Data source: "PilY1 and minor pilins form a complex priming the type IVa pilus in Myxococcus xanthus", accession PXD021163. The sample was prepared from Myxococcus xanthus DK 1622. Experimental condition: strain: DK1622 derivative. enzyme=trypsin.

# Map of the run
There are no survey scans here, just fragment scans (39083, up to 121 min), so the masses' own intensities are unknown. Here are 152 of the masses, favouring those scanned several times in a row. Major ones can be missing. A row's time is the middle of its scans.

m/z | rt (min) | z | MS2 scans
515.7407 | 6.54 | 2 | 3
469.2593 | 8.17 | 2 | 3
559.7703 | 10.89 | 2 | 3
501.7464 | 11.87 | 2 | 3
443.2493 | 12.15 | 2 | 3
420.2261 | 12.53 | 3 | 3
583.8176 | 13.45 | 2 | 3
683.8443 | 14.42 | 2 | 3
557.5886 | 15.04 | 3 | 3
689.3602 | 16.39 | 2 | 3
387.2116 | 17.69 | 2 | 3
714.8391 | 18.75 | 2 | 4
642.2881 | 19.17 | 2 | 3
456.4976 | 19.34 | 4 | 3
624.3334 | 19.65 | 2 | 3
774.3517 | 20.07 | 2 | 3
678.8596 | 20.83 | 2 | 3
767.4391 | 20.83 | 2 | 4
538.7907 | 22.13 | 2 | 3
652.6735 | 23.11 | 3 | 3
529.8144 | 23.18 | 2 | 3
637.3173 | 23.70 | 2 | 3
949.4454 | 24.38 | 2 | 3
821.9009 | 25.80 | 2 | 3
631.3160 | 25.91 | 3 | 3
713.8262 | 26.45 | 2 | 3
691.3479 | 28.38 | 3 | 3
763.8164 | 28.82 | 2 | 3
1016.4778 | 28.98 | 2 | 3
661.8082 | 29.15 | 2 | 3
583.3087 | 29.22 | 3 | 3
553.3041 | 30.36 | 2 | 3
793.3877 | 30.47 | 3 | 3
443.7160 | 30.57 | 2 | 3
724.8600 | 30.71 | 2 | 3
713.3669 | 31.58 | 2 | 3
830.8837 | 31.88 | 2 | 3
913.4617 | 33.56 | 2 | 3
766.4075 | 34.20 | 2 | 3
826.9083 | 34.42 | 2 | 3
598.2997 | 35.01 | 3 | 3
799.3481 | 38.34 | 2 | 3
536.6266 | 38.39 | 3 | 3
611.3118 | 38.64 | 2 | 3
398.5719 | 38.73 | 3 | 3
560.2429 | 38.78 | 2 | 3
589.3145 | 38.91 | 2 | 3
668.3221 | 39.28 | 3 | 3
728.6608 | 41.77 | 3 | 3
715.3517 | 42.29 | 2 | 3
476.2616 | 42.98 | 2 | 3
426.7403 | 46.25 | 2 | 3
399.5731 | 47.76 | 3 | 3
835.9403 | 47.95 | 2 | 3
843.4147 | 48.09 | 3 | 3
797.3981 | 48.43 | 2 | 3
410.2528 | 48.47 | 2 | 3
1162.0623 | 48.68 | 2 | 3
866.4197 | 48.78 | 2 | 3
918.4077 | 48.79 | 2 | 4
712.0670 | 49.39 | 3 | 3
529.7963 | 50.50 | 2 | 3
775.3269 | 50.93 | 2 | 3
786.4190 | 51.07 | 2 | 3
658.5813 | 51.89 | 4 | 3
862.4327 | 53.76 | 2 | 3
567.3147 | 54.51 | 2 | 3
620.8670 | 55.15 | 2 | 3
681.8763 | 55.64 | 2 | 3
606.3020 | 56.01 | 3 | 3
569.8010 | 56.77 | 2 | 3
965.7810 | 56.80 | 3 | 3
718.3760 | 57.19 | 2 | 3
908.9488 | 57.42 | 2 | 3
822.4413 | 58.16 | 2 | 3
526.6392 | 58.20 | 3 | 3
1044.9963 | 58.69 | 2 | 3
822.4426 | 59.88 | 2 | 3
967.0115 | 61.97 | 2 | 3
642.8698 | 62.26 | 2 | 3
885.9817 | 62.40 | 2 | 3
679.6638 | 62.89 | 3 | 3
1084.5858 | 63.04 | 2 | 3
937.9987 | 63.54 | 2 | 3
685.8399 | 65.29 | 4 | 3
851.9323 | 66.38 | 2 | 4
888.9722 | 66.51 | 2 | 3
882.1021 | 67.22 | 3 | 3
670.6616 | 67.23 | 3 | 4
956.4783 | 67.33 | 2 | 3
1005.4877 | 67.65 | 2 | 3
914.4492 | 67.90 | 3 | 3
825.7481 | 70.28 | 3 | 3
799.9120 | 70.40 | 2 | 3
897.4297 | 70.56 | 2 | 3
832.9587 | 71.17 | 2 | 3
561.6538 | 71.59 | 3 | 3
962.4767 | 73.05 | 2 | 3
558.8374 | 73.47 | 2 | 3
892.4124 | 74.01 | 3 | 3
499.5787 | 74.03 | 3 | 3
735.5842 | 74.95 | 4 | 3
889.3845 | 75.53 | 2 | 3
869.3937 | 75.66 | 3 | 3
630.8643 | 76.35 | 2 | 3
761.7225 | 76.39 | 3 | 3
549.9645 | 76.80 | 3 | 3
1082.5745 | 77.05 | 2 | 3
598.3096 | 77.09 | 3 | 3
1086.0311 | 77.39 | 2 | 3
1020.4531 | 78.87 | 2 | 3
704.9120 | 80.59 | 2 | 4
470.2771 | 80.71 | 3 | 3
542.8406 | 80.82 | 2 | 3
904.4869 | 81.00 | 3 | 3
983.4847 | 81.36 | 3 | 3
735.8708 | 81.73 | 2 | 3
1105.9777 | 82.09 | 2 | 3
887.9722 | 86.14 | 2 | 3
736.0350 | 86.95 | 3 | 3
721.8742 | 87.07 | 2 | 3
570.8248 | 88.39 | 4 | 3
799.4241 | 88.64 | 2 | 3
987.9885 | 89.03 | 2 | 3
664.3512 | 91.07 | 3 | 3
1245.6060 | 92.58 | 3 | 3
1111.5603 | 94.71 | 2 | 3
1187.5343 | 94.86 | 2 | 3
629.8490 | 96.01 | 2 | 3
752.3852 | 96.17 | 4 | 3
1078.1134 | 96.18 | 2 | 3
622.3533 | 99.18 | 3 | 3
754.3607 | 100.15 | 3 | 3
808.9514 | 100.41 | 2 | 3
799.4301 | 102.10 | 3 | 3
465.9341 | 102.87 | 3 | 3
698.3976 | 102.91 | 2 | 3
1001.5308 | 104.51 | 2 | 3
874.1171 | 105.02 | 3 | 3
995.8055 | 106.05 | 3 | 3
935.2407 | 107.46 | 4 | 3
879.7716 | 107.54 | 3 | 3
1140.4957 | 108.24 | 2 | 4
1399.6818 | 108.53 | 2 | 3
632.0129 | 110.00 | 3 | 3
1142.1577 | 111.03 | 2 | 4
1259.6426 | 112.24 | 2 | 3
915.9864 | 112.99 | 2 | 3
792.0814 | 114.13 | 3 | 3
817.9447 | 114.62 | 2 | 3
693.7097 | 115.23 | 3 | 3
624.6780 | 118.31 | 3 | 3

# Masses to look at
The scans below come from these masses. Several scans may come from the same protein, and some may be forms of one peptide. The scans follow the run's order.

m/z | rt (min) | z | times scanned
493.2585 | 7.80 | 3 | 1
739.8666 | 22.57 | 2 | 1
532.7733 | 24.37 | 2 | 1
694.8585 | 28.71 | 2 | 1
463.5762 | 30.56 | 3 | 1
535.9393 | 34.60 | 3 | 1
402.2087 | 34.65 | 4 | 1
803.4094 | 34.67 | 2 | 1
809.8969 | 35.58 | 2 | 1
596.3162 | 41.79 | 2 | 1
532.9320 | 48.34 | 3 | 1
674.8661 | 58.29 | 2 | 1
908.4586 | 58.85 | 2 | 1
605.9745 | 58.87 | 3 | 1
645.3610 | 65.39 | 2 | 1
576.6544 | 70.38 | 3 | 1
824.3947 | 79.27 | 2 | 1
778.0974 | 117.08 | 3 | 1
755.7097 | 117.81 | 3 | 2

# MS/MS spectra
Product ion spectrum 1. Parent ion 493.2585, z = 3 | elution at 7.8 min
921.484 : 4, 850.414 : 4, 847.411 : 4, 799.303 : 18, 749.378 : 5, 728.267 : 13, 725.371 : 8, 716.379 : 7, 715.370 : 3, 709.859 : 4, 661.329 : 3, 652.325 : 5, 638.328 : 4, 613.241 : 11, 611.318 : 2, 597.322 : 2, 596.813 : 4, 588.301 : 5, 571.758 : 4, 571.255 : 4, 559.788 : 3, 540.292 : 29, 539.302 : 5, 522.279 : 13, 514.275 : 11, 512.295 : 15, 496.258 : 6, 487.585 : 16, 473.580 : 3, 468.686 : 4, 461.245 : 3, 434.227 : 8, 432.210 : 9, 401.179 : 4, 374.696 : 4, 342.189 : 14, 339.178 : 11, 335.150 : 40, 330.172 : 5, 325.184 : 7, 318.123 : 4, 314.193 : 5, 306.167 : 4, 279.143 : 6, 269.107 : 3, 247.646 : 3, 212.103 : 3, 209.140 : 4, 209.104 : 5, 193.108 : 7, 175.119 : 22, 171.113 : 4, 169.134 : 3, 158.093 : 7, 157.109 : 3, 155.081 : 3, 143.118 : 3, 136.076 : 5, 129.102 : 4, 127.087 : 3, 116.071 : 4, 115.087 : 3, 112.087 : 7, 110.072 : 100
Matched peaks:
112.087,imm(R-NH3)
157.109,y1-H2O
158.093,y1-NH3
175.119,y1
212.103,GGP internal
279.143,b4^2
306.167,y6^2
401.179,b3
434.227,b8^2
461.245,y10^2
487.585,parent-NH3^3
514.275,y5
522.279,b10-H2O^2
539.302,y11^2
559.788,b11^2
588.301,b12^2
596.813,y12^2
611.318,y6
652.325,b13^2
661.329,y13^2
725.371,y8
850.414,b8-NH3
921.484,y10
Call: REDRPVGGPPGGQR
How sure: confident
Source protein: Uncharacterized protein (MXAN_2782, Q1D8M4)
Apparently also in the isolation window: RGGAPTHADYDC(cam)R/3 at m/z 492.55, with y2 335.150, b4 342.189, b6 540.292, y4 613.241, y5 728.267, y6 799.303

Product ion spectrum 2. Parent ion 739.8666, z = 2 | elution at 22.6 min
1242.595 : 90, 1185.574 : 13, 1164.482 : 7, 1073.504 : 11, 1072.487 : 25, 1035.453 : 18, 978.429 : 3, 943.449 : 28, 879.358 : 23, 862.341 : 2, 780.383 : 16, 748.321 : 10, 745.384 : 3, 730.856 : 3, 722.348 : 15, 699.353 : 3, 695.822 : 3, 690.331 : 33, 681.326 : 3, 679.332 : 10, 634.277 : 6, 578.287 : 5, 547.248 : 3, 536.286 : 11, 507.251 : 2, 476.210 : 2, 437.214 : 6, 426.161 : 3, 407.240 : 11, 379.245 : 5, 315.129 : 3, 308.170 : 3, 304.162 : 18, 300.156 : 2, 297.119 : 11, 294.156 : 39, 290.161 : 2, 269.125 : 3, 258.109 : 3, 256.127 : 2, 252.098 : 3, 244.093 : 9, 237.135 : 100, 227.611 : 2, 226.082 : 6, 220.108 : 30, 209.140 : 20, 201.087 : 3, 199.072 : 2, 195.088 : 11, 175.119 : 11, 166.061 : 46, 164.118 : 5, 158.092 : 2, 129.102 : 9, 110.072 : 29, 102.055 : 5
Matched peaks:
102.055,imm(E)
110.072,imm(H)
158.092,y1-NH3
175.119,y1
195.088,HG internal
209.140,a2
237.135,b2
294.156,b3
300.156,GLE internal
308.170,HGL internal
379.245,a4
407.240,b4
437.214,HGLE internal
507.251,y5
536.286,b5
578.287,y6
679.332,y7
690.331,y13^2
730.856,parent-H2O^2
780.383,y8
943.449,y9
1072.487,y10
1185.574,y11
1242.595,y12
Call: VHGLEYTTAASSSR
How sure: confident
Source protein: Adenylate cyclase (MXAN_3956, Q1D5D7)

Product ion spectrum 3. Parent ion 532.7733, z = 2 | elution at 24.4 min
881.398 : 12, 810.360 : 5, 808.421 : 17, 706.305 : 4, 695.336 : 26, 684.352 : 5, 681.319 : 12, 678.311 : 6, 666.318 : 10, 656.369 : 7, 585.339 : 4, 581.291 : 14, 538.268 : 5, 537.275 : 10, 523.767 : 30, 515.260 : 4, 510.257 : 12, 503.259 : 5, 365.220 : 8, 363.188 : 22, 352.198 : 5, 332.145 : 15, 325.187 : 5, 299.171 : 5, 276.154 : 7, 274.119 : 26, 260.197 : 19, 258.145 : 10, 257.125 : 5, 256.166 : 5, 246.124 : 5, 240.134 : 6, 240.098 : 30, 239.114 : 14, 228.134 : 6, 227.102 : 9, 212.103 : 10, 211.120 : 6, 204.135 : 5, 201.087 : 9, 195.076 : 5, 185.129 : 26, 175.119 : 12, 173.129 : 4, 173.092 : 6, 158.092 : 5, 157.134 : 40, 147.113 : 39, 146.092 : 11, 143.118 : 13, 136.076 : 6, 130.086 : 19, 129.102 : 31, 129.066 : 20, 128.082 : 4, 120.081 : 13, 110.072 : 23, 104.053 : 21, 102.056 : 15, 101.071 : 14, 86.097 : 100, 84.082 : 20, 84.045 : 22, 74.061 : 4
Matched peaks:
84.045,imm(E-H2O)
84.082,imm(K-NH3)
86.097,imm(L/I)
101.071,a1
102.056,imm(E)
120.081,imm(F)
129.102,y1-H2O
130.086,y1-NH3
147.113,y1
228.134,IN internal
239.114,b2-H2O
240.098,b2-NH3
257.125,b2
258.145,y2-H2O
276.154,y2
299.171,INA internal
352.198,b3-H2O
363.188,y3
510.257,y4
523.767,parent-H2O^2
537.275,b5-H2O
581.291,y5
678.311,y6-NH3
684.352,b6-H2O
695.336,y6
808.421,y7
Call: QQINAFSEK
How sure: confident
Source protein: Adenylate cyclase (MXAN_3956, Q1D5D7)
Apparently also in the isolation window: ALAESGGDFAK/2 at m/z 533.26, with b2 185.129, b3 256.166, y3 365.220, y7 681.319, y8 810.360, y9 881.398

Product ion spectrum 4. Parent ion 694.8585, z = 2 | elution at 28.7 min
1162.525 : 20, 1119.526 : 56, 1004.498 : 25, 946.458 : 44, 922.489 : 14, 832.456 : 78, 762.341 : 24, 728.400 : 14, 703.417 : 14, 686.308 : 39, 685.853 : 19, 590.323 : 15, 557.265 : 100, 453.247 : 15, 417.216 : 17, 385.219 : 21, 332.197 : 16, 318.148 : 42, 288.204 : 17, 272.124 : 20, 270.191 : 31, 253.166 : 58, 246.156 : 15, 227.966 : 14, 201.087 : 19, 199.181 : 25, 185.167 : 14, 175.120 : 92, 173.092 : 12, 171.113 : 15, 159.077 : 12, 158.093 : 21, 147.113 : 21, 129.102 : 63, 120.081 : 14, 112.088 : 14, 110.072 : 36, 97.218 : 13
Matched peaks:
112.088,imm(R-NH3)
158.093,y1-NH3
159.077,AS internal
171.113,LG internal
175.120,y1
253.166,b2-NH3
270.191,b2
385.219,b3
557.265,b5
590.323,y6
685.853,parent-H2O^2
686.308,b6
703.417,y7
832.456,y8
1004.498,y10
1119.526,y11
Call: LRDGDEISLGASR
How sure: confident
Source protein: Adenylate cyclase (MXAN_3956, Q1D5D7)

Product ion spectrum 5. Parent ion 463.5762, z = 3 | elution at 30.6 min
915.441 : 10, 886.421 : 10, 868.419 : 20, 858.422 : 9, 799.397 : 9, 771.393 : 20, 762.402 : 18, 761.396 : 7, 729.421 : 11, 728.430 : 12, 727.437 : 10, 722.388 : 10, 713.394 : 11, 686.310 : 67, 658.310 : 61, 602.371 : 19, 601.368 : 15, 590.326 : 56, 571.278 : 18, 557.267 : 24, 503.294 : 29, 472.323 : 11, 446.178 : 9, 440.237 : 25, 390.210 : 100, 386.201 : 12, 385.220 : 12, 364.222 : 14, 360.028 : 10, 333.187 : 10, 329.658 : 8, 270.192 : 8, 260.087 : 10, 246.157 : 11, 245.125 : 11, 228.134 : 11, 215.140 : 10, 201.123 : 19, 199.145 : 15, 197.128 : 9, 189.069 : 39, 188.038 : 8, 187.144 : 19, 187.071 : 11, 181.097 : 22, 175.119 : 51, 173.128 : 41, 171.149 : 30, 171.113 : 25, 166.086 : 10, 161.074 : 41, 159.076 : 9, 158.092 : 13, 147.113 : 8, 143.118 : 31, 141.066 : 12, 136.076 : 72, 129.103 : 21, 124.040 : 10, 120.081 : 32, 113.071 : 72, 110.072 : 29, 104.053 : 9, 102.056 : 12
The same neutral mass as scan 4, at another charge, but 2 min later. The peaks in common include that scan's b2, b3, b5, b6, y1 and y6.
Matched peaks:
102.056,imm(E)
158.092,y1-NH3
175.119,y1
245.125,y2-NH3
270.192,b2
333.187,y3
385.220,b3
390.210,y4
503.294,y5
557.267,b5
590.326,y6
686.310,b6
799.397,b7
868.419,b8-H2O
886.421,b8
Call: LRDGDEISLGASR
How sure: confident
Source protein: Adenylate cyclase (MXAN_3956, Q1D5D7)

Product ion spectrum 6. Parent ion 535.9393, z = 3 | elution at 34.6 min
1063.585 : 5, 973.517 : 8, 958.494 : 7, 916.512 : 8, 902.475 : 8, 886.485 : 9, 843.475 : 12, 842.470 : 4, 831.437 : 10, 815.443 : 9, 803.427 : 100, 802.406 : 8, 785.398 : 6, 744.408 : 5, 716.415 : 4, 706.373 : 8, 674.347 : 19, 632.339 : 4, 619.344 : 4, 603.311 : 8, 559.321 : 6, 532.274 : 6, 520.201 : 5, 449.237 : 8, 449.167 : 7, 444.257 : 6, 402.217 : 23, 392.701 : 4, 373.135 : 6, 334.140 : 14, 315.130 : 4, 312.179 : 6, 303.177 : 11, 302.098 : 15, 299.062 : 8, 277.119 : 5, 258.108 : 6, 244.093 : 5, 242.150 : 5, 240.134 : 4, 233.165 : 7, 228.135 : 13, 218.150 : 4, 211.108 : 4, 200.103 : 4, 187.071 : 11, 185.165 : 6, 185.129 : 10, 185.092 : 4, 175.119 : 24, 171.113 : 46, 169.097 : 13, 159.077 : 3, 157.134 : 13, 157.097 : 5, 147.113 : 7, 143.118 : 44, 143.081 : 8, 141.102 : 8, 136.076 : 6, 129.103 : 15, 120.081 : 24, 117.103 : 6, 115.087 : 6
Matched peaks:
115.087,AA-CO internal
120.081,imm(F)
143.081,AA internal
143.118,a2
157.097,PS-CO internal
159.077,SA internal
171.113,b2
175.119,y1
185.092,PS internal
187.071,AD internal
242.150,b3
244.093,ADG internal
258.108,AAD internal
277.119,EF internal
302.098,DGE internal
312.179,y2
315.130,AADG internal
334.140,GEF internal
373.135,ADGE internal
402.217,y7^2
449.167,DGEF internal
449.237,y3
619.344,y5
706.373,y6
803.427,y7
916.512,y8
1063.585,y9
Call: VAADGEFIPSAVHHR
How sure: probable
Source protein: Adenylate cyclase (MXAN_3956, Q1D5D7)

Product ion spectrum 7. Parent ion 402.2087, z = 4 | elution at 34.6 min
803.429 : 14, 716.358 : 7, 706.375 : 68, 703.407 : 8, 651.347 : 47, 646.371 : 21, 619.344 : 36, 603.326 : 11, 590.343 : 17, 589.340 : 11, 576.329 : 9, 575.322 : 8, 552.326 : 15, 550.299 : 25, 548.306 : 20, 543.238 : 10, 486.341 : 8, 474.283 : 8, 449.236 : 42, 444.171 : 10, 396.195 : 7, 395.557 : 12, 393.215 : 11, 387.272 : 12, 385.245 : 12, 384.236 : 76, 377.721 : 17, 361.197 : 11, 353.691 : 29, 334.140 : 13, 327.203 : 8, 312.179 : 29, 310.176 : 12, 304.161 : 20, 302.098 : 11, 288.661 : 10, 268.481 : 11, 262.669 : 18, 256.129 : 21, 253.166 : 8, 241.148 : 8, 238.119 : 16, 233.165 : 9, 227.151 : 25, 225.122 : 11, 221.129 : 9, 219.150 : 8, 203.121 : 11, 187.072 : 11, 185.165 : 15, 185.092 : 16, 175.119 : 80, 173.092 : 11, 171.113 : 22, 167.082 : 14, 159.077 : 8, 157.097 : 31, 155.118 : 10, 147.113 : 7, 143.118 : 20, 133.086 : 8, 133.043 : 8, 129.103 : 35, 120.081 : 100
The same neutral mass as scan 6, in a different charge state and at about the same time. Shared peaks include that scan's b2, y1, y2, y3, y5, y6 and y7.
Matched peaks:
120.081,imm(F)
143.118,a2
157.097,PS-CO internal
159.077,SA internal
167.082,PS-H2O internal
171.113,b2
175.119,y1
185.092,PS internal
187.072,AD internal
225.122,y3^2
238.119,PSA-H2O internal
256.129,PSA internal
268.481,y7^3
302.098,DGE internal
310.176,y5^2
312.179,y2
334.140,GEF internal
353.691,y6^2
393.215,y7-H2O^2
449.236,y3
543.238,b6
548.306,y4
619.344,y5
706.375,y6
716.358,b14^2
803.429,y7
Call: VAADGEFIPSAVHHR
How sure: confident
Source protein: Adenylate cyclase (MXAN_3956, Q1D5D7)

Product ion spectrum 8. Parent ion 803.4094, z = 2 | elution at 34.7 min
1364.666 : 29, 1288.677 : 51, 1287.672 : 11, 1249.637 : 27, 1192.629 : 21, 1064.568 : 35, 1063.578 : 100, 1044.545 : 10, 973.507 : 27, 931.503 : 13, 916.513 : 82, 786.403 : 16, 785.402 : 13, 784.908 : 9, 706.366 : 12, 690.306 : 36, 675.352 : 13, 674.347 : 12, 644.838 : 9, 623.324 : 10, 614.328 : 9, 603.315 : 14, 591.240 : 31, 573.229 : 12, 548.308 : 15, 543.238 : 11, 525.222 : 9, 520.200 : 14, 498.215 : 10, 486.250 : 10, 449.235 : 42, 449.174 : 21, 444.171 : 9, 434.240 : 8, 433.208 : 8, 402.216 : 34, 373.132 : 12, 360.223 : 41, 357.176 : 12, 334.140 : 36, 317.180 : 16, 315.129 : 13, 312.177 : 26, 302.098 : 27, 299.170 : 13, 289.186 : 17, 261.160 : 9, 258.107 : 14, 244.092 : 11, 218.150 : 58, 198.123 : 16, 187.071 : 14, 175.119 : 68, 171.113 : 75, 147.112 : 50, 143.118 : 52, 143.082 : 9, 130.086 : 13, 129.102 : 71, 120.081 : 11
Same neutral mass as scan 7, at another charge and at about the same time. Shared peaks include that scan's b2, b6, y1, y2, y3, y4 and y6.
Matched peaks:
120.081,imm(F)
143.082,AA internal
143.118,a2
171.113,b2
175.119,y1
187.071,AD internal
244.092,ADG internal
258.107,AAD internal
261.160,FI internal
302.098,DGE internal
312.177,y2
315.129,AADG internal
334.140,GEF internal
357.176,b4
373.132,ADGE internal
402.216,y7^2
449.235,y3
525.222,b6-H2O
543.238,b6
548.308,y4
690.306,b7
706.366,y6
786.403,y7-NH3
916.513,y8
1063.578,y9
1192.629,y10
1249.637,y11
1364.666,y12
Call: VAADGEFIPSAVHHR
How sure: confident
Source protein: Adenylate cyclase (MXAN_3956, Q1D5D7)
Apparently also in the isolation window: KSTPFAAQVAAGDAAAK/2 at m/z 802.43, with y1 147.112, y2 218.150, y3 289.186, b3 317.180, y4 360.223, y8 674.347, y14 1287.672

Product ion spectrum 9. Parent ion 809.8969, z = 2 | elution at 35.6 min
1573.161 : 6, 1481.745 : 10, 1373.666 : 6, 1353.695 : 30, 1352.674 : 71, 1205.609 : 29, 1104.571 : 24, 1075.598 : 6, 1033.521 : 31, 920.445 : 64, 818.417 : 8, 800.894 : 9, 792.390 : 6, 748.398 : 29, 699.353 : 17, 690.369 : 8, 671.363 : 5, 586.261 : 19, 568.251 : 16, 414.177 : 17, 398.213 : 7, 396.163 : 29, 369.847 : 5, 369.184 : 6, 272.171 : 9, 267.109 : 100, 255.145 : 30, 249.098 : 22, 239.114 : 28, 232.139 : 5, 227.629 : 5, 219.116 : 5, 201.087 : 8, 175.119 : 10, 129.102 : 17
Matched peaks:
175.119,y1
239.114,a2
249.098,b2-H2O
267.109,b2
396.163,b3-H2O
414.177,b3
568.251,b5-H2O
586.261,b5
699.353,b6
748.398,y7
800.894,parent-H2O^2
920.445,y9
1033.521,y10
1104.571,y11
1205.609,y12
1352.674,y13
1481.745,y14
Call: HEFTAIGDTVNTASR
How sure: confident
Source protein: Adenylate cyclase (MXAN_3956, Q1D5D7)

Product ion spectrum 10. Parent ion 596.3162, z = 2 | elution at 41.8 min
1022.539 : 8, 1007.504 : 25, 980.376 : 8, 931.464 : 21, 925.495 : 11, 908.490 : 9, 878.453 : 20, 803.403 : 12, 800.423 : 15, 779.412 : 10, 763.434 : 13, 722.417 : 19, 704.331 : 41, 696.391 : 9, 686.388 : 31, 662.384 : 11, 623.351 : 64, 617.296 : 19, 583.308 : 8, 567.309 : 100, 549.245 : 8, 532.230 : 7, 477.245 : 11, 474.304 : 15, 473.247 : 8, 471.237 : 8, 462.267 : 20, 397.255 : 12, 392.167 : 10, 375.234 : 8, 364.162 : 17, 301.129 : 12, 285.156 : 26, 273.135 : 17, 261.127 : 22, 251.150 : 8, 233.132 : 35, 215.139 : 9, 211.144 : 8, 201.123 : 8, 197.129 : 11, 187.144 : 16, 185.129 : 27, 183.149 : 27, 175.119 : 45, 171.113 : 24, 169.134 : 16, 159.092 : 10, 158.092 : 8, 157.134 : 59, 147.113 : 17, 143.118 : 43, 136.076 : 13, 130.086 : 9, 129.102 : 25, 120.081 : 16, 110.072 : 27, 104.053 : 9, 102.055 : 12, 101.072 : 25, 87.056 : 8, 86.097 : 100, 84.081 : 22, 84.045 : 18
Matched peaks:
84.045,imm(E-H2O)
86.097,imm(L/I)
102.055,imm(E)
157.134,a2
158.092,y1-NH3
175.119,y1
185.129,b2
375.234,y3
462.267,y4
662.384,y6
763.434,y7
878.453,y8
1007.504,y9
Call: ALEDTSISLSR
How sure: confident
Source protein: Uncharacterized protein (MXAN_2782, Q1D8M4)

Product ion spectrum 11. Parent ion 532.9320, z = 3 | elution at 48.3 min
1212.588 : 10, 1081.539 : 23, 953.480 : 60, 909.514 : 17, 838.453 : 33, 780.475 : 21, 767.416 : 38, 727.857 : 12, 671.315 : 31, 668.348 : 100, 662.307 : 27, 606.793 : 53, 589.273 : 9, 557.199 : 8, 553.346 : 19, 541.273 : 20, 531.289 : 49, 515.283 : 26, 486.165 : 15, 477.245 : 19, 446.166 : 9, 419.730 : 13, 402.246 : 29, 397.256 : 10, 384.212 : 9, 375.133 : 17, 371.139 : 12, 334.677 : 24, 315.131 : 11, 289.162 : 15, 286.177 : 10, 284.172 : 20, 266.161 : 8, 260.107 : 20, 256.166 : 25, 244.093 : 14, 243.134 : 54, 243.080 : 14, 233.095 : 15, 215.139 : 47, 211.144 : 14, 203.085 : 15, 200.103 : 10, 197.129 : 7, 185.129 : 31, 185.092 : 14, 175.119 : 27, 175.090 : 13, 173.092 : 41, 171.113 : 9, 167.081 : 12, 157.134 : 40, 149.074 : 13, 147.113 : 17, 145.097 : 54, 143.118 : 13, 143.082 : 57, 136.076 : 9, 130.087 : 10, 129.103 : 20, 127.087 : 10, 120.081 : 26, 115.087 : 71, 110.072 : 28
Matched peaks:
110.072,imm(H)
115.087,a2
143.082,b2
143.118,AV-CO internal
157.134,AL-CO internal
171.113,AV internal
175.119,y1
185.129,AL internal
215.139,LE-CO internal
243.134,LE internal
244.093,QD internal
256.166,b3
260.107,MQ internal
289.162,y2
315.131,QDA internal
334.677,y5^2
375.133,MQD internal
384.212,y6^2
402.246,y3
419.730,y7^2
477.245,y8^2
531.289,y4
541.273,y9^2
589.273,b11-H2O^2
606.793,y10^2
662.307,y11-H2O^2
668.348,y5
671.315,y11^2
727.857,y12^2
767.416,y6
838.453,y7
953.480,y8
1081.539,y9
1212.588,y10
Call: AALEMQDAVHELNR
How sure: confident
Source protein: Adenylate cyclase (MXAN_3956, Q1D5D7)
Apparently also in the isolation window: TAIAMAQEGGIGVIHK/3 at m/z 532.62, with y1 147.113, b2 173.092, y2 284.172, b3 286.177, y3 397.256, y5 553.346, y8 780.475, y9 909.514

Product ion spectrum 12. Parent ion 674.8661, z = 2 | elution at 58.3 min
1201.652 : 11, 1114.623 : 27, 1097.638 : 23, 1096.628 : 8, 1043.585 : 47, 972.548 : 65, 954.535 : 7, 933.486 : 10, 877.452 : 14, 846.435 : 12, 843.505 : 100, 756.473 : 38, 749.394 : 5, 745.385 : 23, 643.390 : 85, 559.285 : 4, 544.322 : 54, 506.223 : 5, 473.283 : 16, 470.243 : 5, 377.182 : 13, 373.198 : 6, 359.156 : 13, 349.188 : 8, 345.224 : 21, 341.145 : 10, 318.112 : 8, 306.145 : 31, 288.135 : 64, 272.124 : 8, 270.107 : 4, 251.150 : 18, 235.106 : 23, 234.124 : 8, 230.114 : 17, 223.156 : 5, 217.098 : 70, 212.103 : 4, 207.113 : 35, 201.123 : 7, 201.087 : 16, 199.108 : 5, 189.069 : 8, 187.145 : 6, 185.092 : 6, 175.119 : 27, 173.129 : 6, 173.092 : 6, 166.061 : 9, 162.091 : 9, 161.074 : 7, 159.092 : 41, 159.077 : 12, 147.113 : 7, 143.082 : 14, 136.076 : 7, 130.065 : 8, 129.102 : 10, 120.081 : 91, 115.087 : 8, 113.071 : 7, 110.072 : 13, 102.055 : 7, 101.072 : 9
Matched peaks:
101.072,imm(Q)
102.055,imm(E)
115.087,AA-CO internal
120.081,imm(F)
143.082,AA internal
159.077,SA internal
173.129,SI-CO internal
175.119,y1
201.087,AE internal
201.123,SI internal
207.113,a2
212.103,SAA-H2O internal
217.098,b2-H2O
230.114,SAA internal
235.106,b2
272.124,AAE internal
288.135,b3-H2O
306.145,b3
345.224,y3
349.188,a4
359.156,SAAE internal
377.182,b4
473.283,y4
506.223,b5
544.322,y5
643.390,y6
756.473,y7
843.505,y8
954.535,y9-H2O
972.548,y9
1043.585,y10
1114.623,y11
1201.652,y12
Call: FSAAESIVAQGIR
How sure: confident
Source protein: Adenylate cyclase (MXAN_3956, Q1D5D7)
Apparently also in the isolation window: TAPHASALQWLTPSQTAGGK/3 at m/z 674.69, with y1 147.113, b2 173.092, y8 745.385, b8 749.394, y9 846.435, b9 877.452

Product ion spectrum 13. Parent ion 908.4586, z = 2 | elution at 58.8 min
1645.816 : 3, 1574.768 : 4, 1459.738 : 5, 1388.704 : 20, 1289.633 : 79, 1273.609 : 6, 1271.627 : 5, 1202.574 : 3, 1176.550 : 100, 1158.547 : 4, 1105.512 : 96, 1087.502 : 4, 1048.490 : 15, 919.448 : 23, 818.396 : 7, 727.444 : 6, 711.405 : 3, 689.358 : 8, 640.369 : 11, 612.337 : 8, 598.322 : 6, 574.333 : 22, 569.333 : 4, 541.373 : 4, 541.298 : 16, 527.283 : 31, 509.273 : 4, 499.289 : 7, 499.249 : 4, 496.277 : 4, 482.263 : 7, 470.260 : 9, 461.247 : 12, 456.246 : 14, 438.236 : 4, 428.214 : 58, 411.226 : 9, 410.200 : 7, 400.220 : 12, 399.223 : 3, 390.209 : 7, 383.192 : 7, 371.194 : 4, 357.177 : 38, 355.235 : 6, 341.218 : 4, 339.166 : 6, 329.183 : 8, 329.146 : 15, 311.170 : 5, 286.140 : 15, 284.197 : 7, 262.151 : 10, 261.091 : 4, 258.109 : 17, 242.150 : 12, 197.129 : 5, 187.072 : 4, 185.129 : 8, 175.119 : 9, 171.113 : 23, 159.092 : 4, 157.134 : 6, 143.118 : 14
Matched peaks:
143.118,a2
157.134,IA-CO internal
171.113,b2
175.119,y1
185.129,IA internal
187.072,AD internal
242.150,b3
258.109,ADA internal
262.151,y2
284.197,AVI internal
286.140,VAD internal
329.183,a4
339.166,b4-H2O
341.218,VIAG internal
355.235,AVIA internal
357.177,b4
371.194,IAGE internal
390.209,y3
399.223,DAVI internal
400.220,a5
410.200,b5-H2O
428.214,b5
461.247,y4
499.289,a6
509.273,b6-H2O
527.283,b6
574.333,y5
640.369,b7
689.358,y6
711.405,b8
818.396,y7
919.448,y8
1048.490,y9
1087.502,y10-H2O
1105.512,y10
1158.547,y11-H2O
1176.550,y11
1271.627,y12-H2O
1289.633,y12
1388.704,y13
1459.738,y14
1574.768,y15
1645.816,y16
Call: AVADAVIAGETEDLAQSR
How sure: confident
Source protein: Adenylate cyclase (MXAN_3956, Q1D5D7)

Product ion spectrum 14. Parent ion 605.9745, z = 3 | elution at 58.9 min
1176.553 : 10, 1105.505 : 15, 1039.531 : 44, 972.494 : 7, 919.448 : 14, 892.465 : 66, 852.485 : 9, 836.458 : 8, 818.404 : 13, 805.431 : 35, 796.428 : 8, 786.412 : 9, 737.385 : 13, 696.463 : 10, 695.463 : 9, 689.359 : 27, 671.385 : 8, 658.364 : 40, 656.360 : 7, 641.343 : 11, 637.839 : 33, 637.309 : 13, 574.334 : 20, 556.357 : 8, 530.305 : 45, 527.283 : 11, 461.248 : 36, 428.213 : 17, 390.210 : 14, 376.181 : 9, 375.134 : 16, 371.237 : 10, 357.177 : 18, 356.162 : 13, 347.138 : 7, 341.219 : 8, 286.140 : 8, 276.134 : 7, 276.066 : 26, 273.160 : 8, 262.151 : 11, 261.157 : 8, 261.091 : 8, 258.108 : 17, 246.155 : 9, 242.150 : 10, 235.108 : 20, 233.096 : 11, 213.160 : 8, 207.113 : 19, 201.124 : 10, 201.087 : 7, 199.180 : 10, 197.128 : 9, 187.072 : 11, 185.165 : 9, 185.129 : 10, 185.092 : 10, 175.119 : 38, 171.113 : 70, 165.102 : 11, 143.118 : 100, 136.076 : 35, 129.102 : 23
The same neutral mass as scan 13, in a different charge state and at about the same time. Recurring here: that scan's y3, y4, y5, y6, y7, y8, y10 and y11.
Matched peaks:
143.118,a2
171.113,b2
175.119,y1
242.150,b3
258.108,ADA internal
262.151,y2
286.140,VAD internal
341.219,VIAG internal
357.177,b4
390.210,y3
428.213,b5
461.248,y4
527.283,b6
574.334,y5
689.359,y6
818.404,y7
919.448,y8
1105.505,y10
1176.553,y11
Call: AVADAVIAGETEDLAQSR
How sure: confident
Source protein: Adenylate cyclase (MXAN_3956, Q1D5D7)

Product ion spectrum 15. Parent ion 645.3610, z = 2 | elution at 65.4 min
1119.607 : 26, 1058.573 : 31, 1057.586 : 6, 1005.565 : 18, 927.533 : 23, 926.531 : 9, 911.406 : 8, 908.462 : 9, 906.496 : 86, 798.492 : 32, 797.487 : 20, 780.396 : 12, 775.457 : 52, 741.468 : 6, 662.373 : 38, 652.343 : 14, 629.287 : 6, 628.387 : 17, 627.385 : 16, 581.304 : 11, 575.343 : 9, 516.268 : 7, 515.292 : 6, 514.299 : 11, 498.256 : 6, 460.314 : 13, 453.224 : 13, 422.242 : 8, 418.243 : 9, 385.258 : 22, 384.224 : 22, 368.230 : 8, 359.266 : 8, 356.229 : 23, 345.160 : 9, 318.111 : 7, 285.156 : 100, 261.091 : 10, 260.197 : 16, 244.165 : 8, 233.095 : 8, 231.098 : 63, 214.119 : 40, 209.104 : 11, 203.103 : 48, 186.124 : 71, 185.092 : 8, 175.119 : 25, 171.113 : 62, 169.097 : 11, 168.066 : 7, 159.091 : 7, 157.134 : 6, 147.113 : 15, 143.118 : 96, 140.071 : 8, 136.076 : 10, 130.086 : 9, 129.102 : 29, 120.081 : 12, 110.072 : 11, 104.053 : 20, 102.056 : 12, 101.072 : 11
Matched peaks:
104.053,imm(M)
129.102,y1-H2O
130.086,y1-NH3
143.118,a2
147.113,y1
171.113,b2
186.124,VN-CO internal
214.119,VN internal
260.197,y2
285.156,b3
345.160,NVM internal
356.229,a4
359.266,y3
384.224,b4
460.314,y4
575.343,y5
662.373,y6
775.457,y7
906.496,y8
1005.565,y9
1119.607,y10
Call: AVNVMLSDTVLK
How sure: confident
Source protein: Adenylate cyclase (MXAN_3956, Q1D5D7)
Apparently also in the isolation window: TEMEGLLEPIR/2 at m/z 644.34, with y1 175.119, b2 231.098, y3 385.258, y4 514.299, y5 627.385, y7 797.487, y8 926.531

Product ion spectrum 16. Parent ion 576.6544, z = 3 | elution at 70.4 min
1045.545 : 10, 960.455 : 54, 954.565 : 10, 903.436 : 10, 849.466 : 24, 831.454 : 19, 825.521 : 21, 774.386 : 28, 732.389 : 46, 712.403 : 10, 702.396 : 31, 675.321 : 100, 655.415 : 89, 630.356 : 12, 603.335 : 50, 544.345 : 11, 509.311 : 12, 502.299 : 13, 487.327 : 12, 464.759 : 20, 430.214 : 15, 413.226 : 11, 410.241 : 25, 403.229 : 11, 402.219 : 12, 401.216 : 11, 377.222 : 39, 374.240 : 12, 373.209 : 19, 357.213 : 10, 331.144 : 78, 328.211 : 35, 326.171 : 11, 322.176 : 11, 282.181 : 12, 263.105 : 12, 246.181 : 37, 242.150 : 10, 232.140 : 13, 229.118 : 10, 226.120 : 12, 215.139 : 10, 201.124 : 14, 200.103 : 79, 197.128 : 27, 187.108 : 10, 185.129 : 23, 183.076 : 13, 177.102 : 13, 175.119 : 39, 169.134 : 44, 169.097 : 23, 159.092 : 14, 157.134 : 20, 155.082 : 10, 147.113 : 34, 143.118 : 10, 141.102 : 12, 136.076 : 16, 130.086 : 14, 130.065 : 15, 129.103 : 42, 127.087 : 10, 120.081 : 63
Matched peaks:
120.081,imm(F)
129.103,y1-H2O
130.086,y1-NH3
147.113,y1
200.103,AGA internal
246.181,y2
282.181,LPA internal
328.211,y6^2
357.213,y3-NH3
374.240,y3
410.241,PALQ internal
413.226,b5
487.327,y4
509.311,PALQV internal
655.415,y6
675.321,b7
774.386,b8
825.521,y8
903.436,b9
954.565,y9
960.455,b10
Call: RAGAGFDVEGLPALQVK
How sure: confident
Source protein: Adenylate cyclase (MXAN_3956, Q1D5D7)

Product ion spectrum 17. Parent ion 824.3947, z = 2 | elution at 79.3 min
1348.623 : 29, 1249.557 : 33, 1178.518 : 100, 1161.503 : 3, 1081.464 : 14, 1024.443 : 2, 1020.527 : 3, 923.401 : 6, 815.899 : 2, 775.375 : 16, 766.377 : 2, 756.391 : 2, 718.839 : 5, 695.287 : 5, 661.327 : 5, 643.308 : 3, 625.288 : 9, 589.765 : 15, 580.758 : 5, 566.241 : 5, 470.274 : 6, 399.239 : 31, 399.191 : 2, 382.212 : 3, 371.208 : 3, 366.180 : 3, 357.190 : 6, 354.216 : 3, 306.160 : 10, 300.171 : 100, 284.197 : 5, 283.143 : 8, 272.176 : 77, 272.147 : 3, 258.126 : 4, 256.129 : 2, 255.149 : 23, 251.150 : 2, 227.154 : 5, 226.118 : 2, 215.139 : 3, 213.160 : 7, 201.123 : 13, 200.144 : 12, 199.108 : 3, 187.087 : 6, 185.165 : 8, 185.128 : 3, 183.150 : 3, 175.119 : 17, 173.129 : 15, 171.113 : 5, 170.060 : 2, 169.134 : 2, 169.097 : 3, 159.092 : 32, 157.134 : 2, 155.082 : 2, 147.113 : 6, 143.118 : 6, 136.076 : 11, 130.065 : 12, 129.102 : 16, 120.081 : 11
Matched peaks:
143.118,VA-CO internal
155.082,PG internal
159.092,imm(W)
169.097,AP internal
171.113,VA internal
173.129,TV-CO internal
175.119,y1
185.165,LV-CO internal
201.123,TV internal
213.160,LV internal
226.118,APG internal
256.129,PGT internal
272.176,a2
284.197,LVA internal
300.171,b2
306.160,y2
399.239,b3
470.274,b4
566.241,y4
580.758,y10-H2O^2
589.765,y10^2
625.288,y11^2
695.287,y5
923.401,y7
1024.443,y8
1081.464,y9
1178.518,y10
1249.557,y11
1348.623,y12
Call: WLVAPGTVEEMEMR
How sure: confident
Source protein: Molybdopterin biosynthesis protein (MXAN_4066, Q1D529)

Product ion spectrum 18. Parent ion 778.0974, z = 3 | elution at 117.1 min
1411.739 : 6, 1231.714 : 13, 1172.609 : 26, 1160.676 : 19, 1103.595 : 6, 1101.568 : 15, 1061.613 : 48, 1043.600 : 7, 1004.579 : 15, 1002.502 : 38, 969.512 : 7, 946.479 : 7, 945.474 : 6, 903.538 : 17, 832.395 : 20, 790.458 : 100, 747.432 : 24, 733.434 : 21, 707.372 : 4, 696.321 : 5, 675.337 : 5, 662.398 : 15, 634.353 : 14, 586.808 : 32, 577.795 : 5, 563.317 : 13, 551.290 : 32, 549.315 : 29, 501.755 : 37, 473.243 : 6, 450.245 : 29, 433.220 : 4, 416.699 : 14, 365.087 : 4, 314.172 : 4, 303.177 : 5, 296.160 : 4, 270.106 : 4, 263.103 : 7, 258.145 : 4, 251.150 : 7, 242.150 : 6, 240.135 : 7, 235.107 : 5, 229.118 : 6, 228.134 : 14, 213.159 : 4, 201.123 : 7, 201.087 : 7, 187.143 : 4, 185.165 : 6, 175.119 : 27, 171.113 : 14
Matched peaks:
171.113,LG internal
175.119,y1
185.165,LV-CO internal
213.159,LV internal
228.134,GVA internal
240.135,LGS-H2O internal
242.150,GAL internal
251.150,b2
258.145,LGS internal
270.106,PDG internal
303.177,y2
416.699,b9^2
433.220,y3-NH3
450.245,y3
473.243,b10^2
501.755,b11^2
549.315,y4
551.290,b12^2
577.795,b13-H2O^2
586.808,b13^2
662.398,y5
733.434,y6
790.458,y7
832.395,b9
903.538,y8
945.474,b10
1002.502,b11
1004.579,y9
1043.600,y10-H2O
1061.613,y10
1101.568,b12
1160.676,y11
1172.609,b13
1231.714,y12
1411.739,b16-H2O
Call: HLGSPPDGALGVAVGTLGALVFQR
How sure: confident
Source protein: Molybdopterin biosynthesis protein (MXAN_4066, Q1D529)

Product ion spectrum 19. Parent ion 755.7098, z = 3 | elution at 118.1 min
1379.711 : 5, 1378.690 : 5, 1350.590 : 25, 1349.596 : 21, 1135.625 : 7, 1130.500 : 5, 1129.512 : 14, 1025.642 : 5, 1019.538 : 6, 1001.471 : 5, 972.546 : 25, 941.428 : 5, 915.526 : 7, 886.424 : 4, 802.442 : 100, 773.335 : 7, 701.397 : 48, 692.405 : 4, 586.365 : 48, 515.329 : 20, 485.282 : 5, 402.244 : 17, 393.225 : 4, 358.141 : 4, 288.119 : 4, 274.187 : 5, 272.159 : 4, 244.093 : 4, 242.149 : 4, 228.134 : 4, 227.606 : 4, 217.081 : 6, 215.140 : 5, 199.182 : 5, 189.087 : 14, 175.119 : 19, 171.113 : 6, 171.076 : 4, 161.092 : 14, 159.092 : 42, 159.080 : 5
Matched peaks: -
Call: unassigned
Part of the spectrum fits: STWNFHLGGEYGITDALQVR/3 at m/z 755.38, with y1 175.119, b2 189.087, y2 274.187, y3 402.244, y4 515.329, y5 586.365, y6 701.397, b6 773.335, y7 802.442, b7 886.424, y8 915.526, y9 972.546, b10 1129.512, b12 1349.596, y13 1378.690

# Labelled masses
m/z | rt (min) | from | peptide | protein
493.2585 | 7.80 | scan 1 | REDRPVGGPPGGQR | Uncharacterized protein (Q1D8M4)
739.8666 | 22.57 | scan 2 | VHGLEYTTAASSSR | Adenylate cyclase (Q1D5D7)
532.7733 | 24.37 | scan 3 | QQINAFSEK | Adenylate cyclase (Q1D5D7)
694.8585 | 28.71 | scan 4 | LRDGDEISLGASR | Adenylate cyclase (Q1D5D7)
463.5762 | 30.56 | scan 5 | LRDGDEISLGASR | Adenylate cyclase (Q1D5D7)
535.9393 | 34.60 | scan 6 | VAADGEFIPSAVHHR | Adenylate cyclase (Q1D5D7)
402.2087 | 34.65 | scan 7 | VAADGEFIPSAVHHR | Adenylate cyclase (Q1D5D7)
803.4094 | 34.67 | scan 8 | VAADGEFIPSAVHHR | Adenylate cyclase (Q1D5D7)
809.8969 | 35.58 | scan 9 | HEFTAIGDTVNTASR | Adenylate cyclase (Q1D5D7)
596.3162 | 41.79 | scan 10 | ALEDTSISLSR | Uncharacterized protein (Q1D8M4)
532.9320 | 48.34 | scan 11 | AALEMQDAVHELNR | Adenylate cyclase (Q1D5D7)
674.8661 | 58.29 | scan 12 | FSAAESIVAQGIR | Adenylate cyclase (Q1D5D7)
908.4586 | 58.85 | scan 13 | AVADAVIAGETEDLAQSR | Adenylate cyclase (Q1D5D7)
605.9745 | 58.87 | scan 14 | AVADAVIAGETEDLAQSR | Adenylate cyclase (Q1D5D7)
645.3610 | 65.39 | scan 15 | AVNVMLSDTVLK | Adenylate cyclase (Q1D5D7)
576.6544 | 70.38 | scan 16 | RAGAGFDVEGLPALQVK | Adenylate cyclase (Q1D5D7)
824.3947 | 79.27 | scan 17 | WLVAPGTVEEMEMR | Molybdopterin biosynthesis protein (Q1D529)
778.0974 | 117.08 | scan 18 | HLGSPPDGALGVAVGTLGALVFQR | Molybdopterin biosynthesis protein (Q1D529)
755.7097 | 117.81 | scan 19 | not assigned | -

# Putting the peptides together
- Scans 1 and 10: 2 peptides of Uncharacterized protein (MXAN_2782, Q1D8M4). These scans cover residues 56-66 and 236-249 of its 256 residues.
- Scans 2, 3, 4, 5, 6, 7, 8, 9, 11, 12, 13, 14, 15 and 16: 10 peptides of Adenylate cyclase (MXAN_3956, Q1D5D7). These scans cover residues 115-127, 230-244, 248-259, 279-291, 314-322, 364-381, 457-470, 502-516, 535-551 and 562-575 of its 577 residues.
- Scans 17 and 18: 2 peptides of Molybdopterin biosynthesis protein (MXAN_4066, Q1D529). These scans cover residues 150-173 and 186-199 of its 213 residues.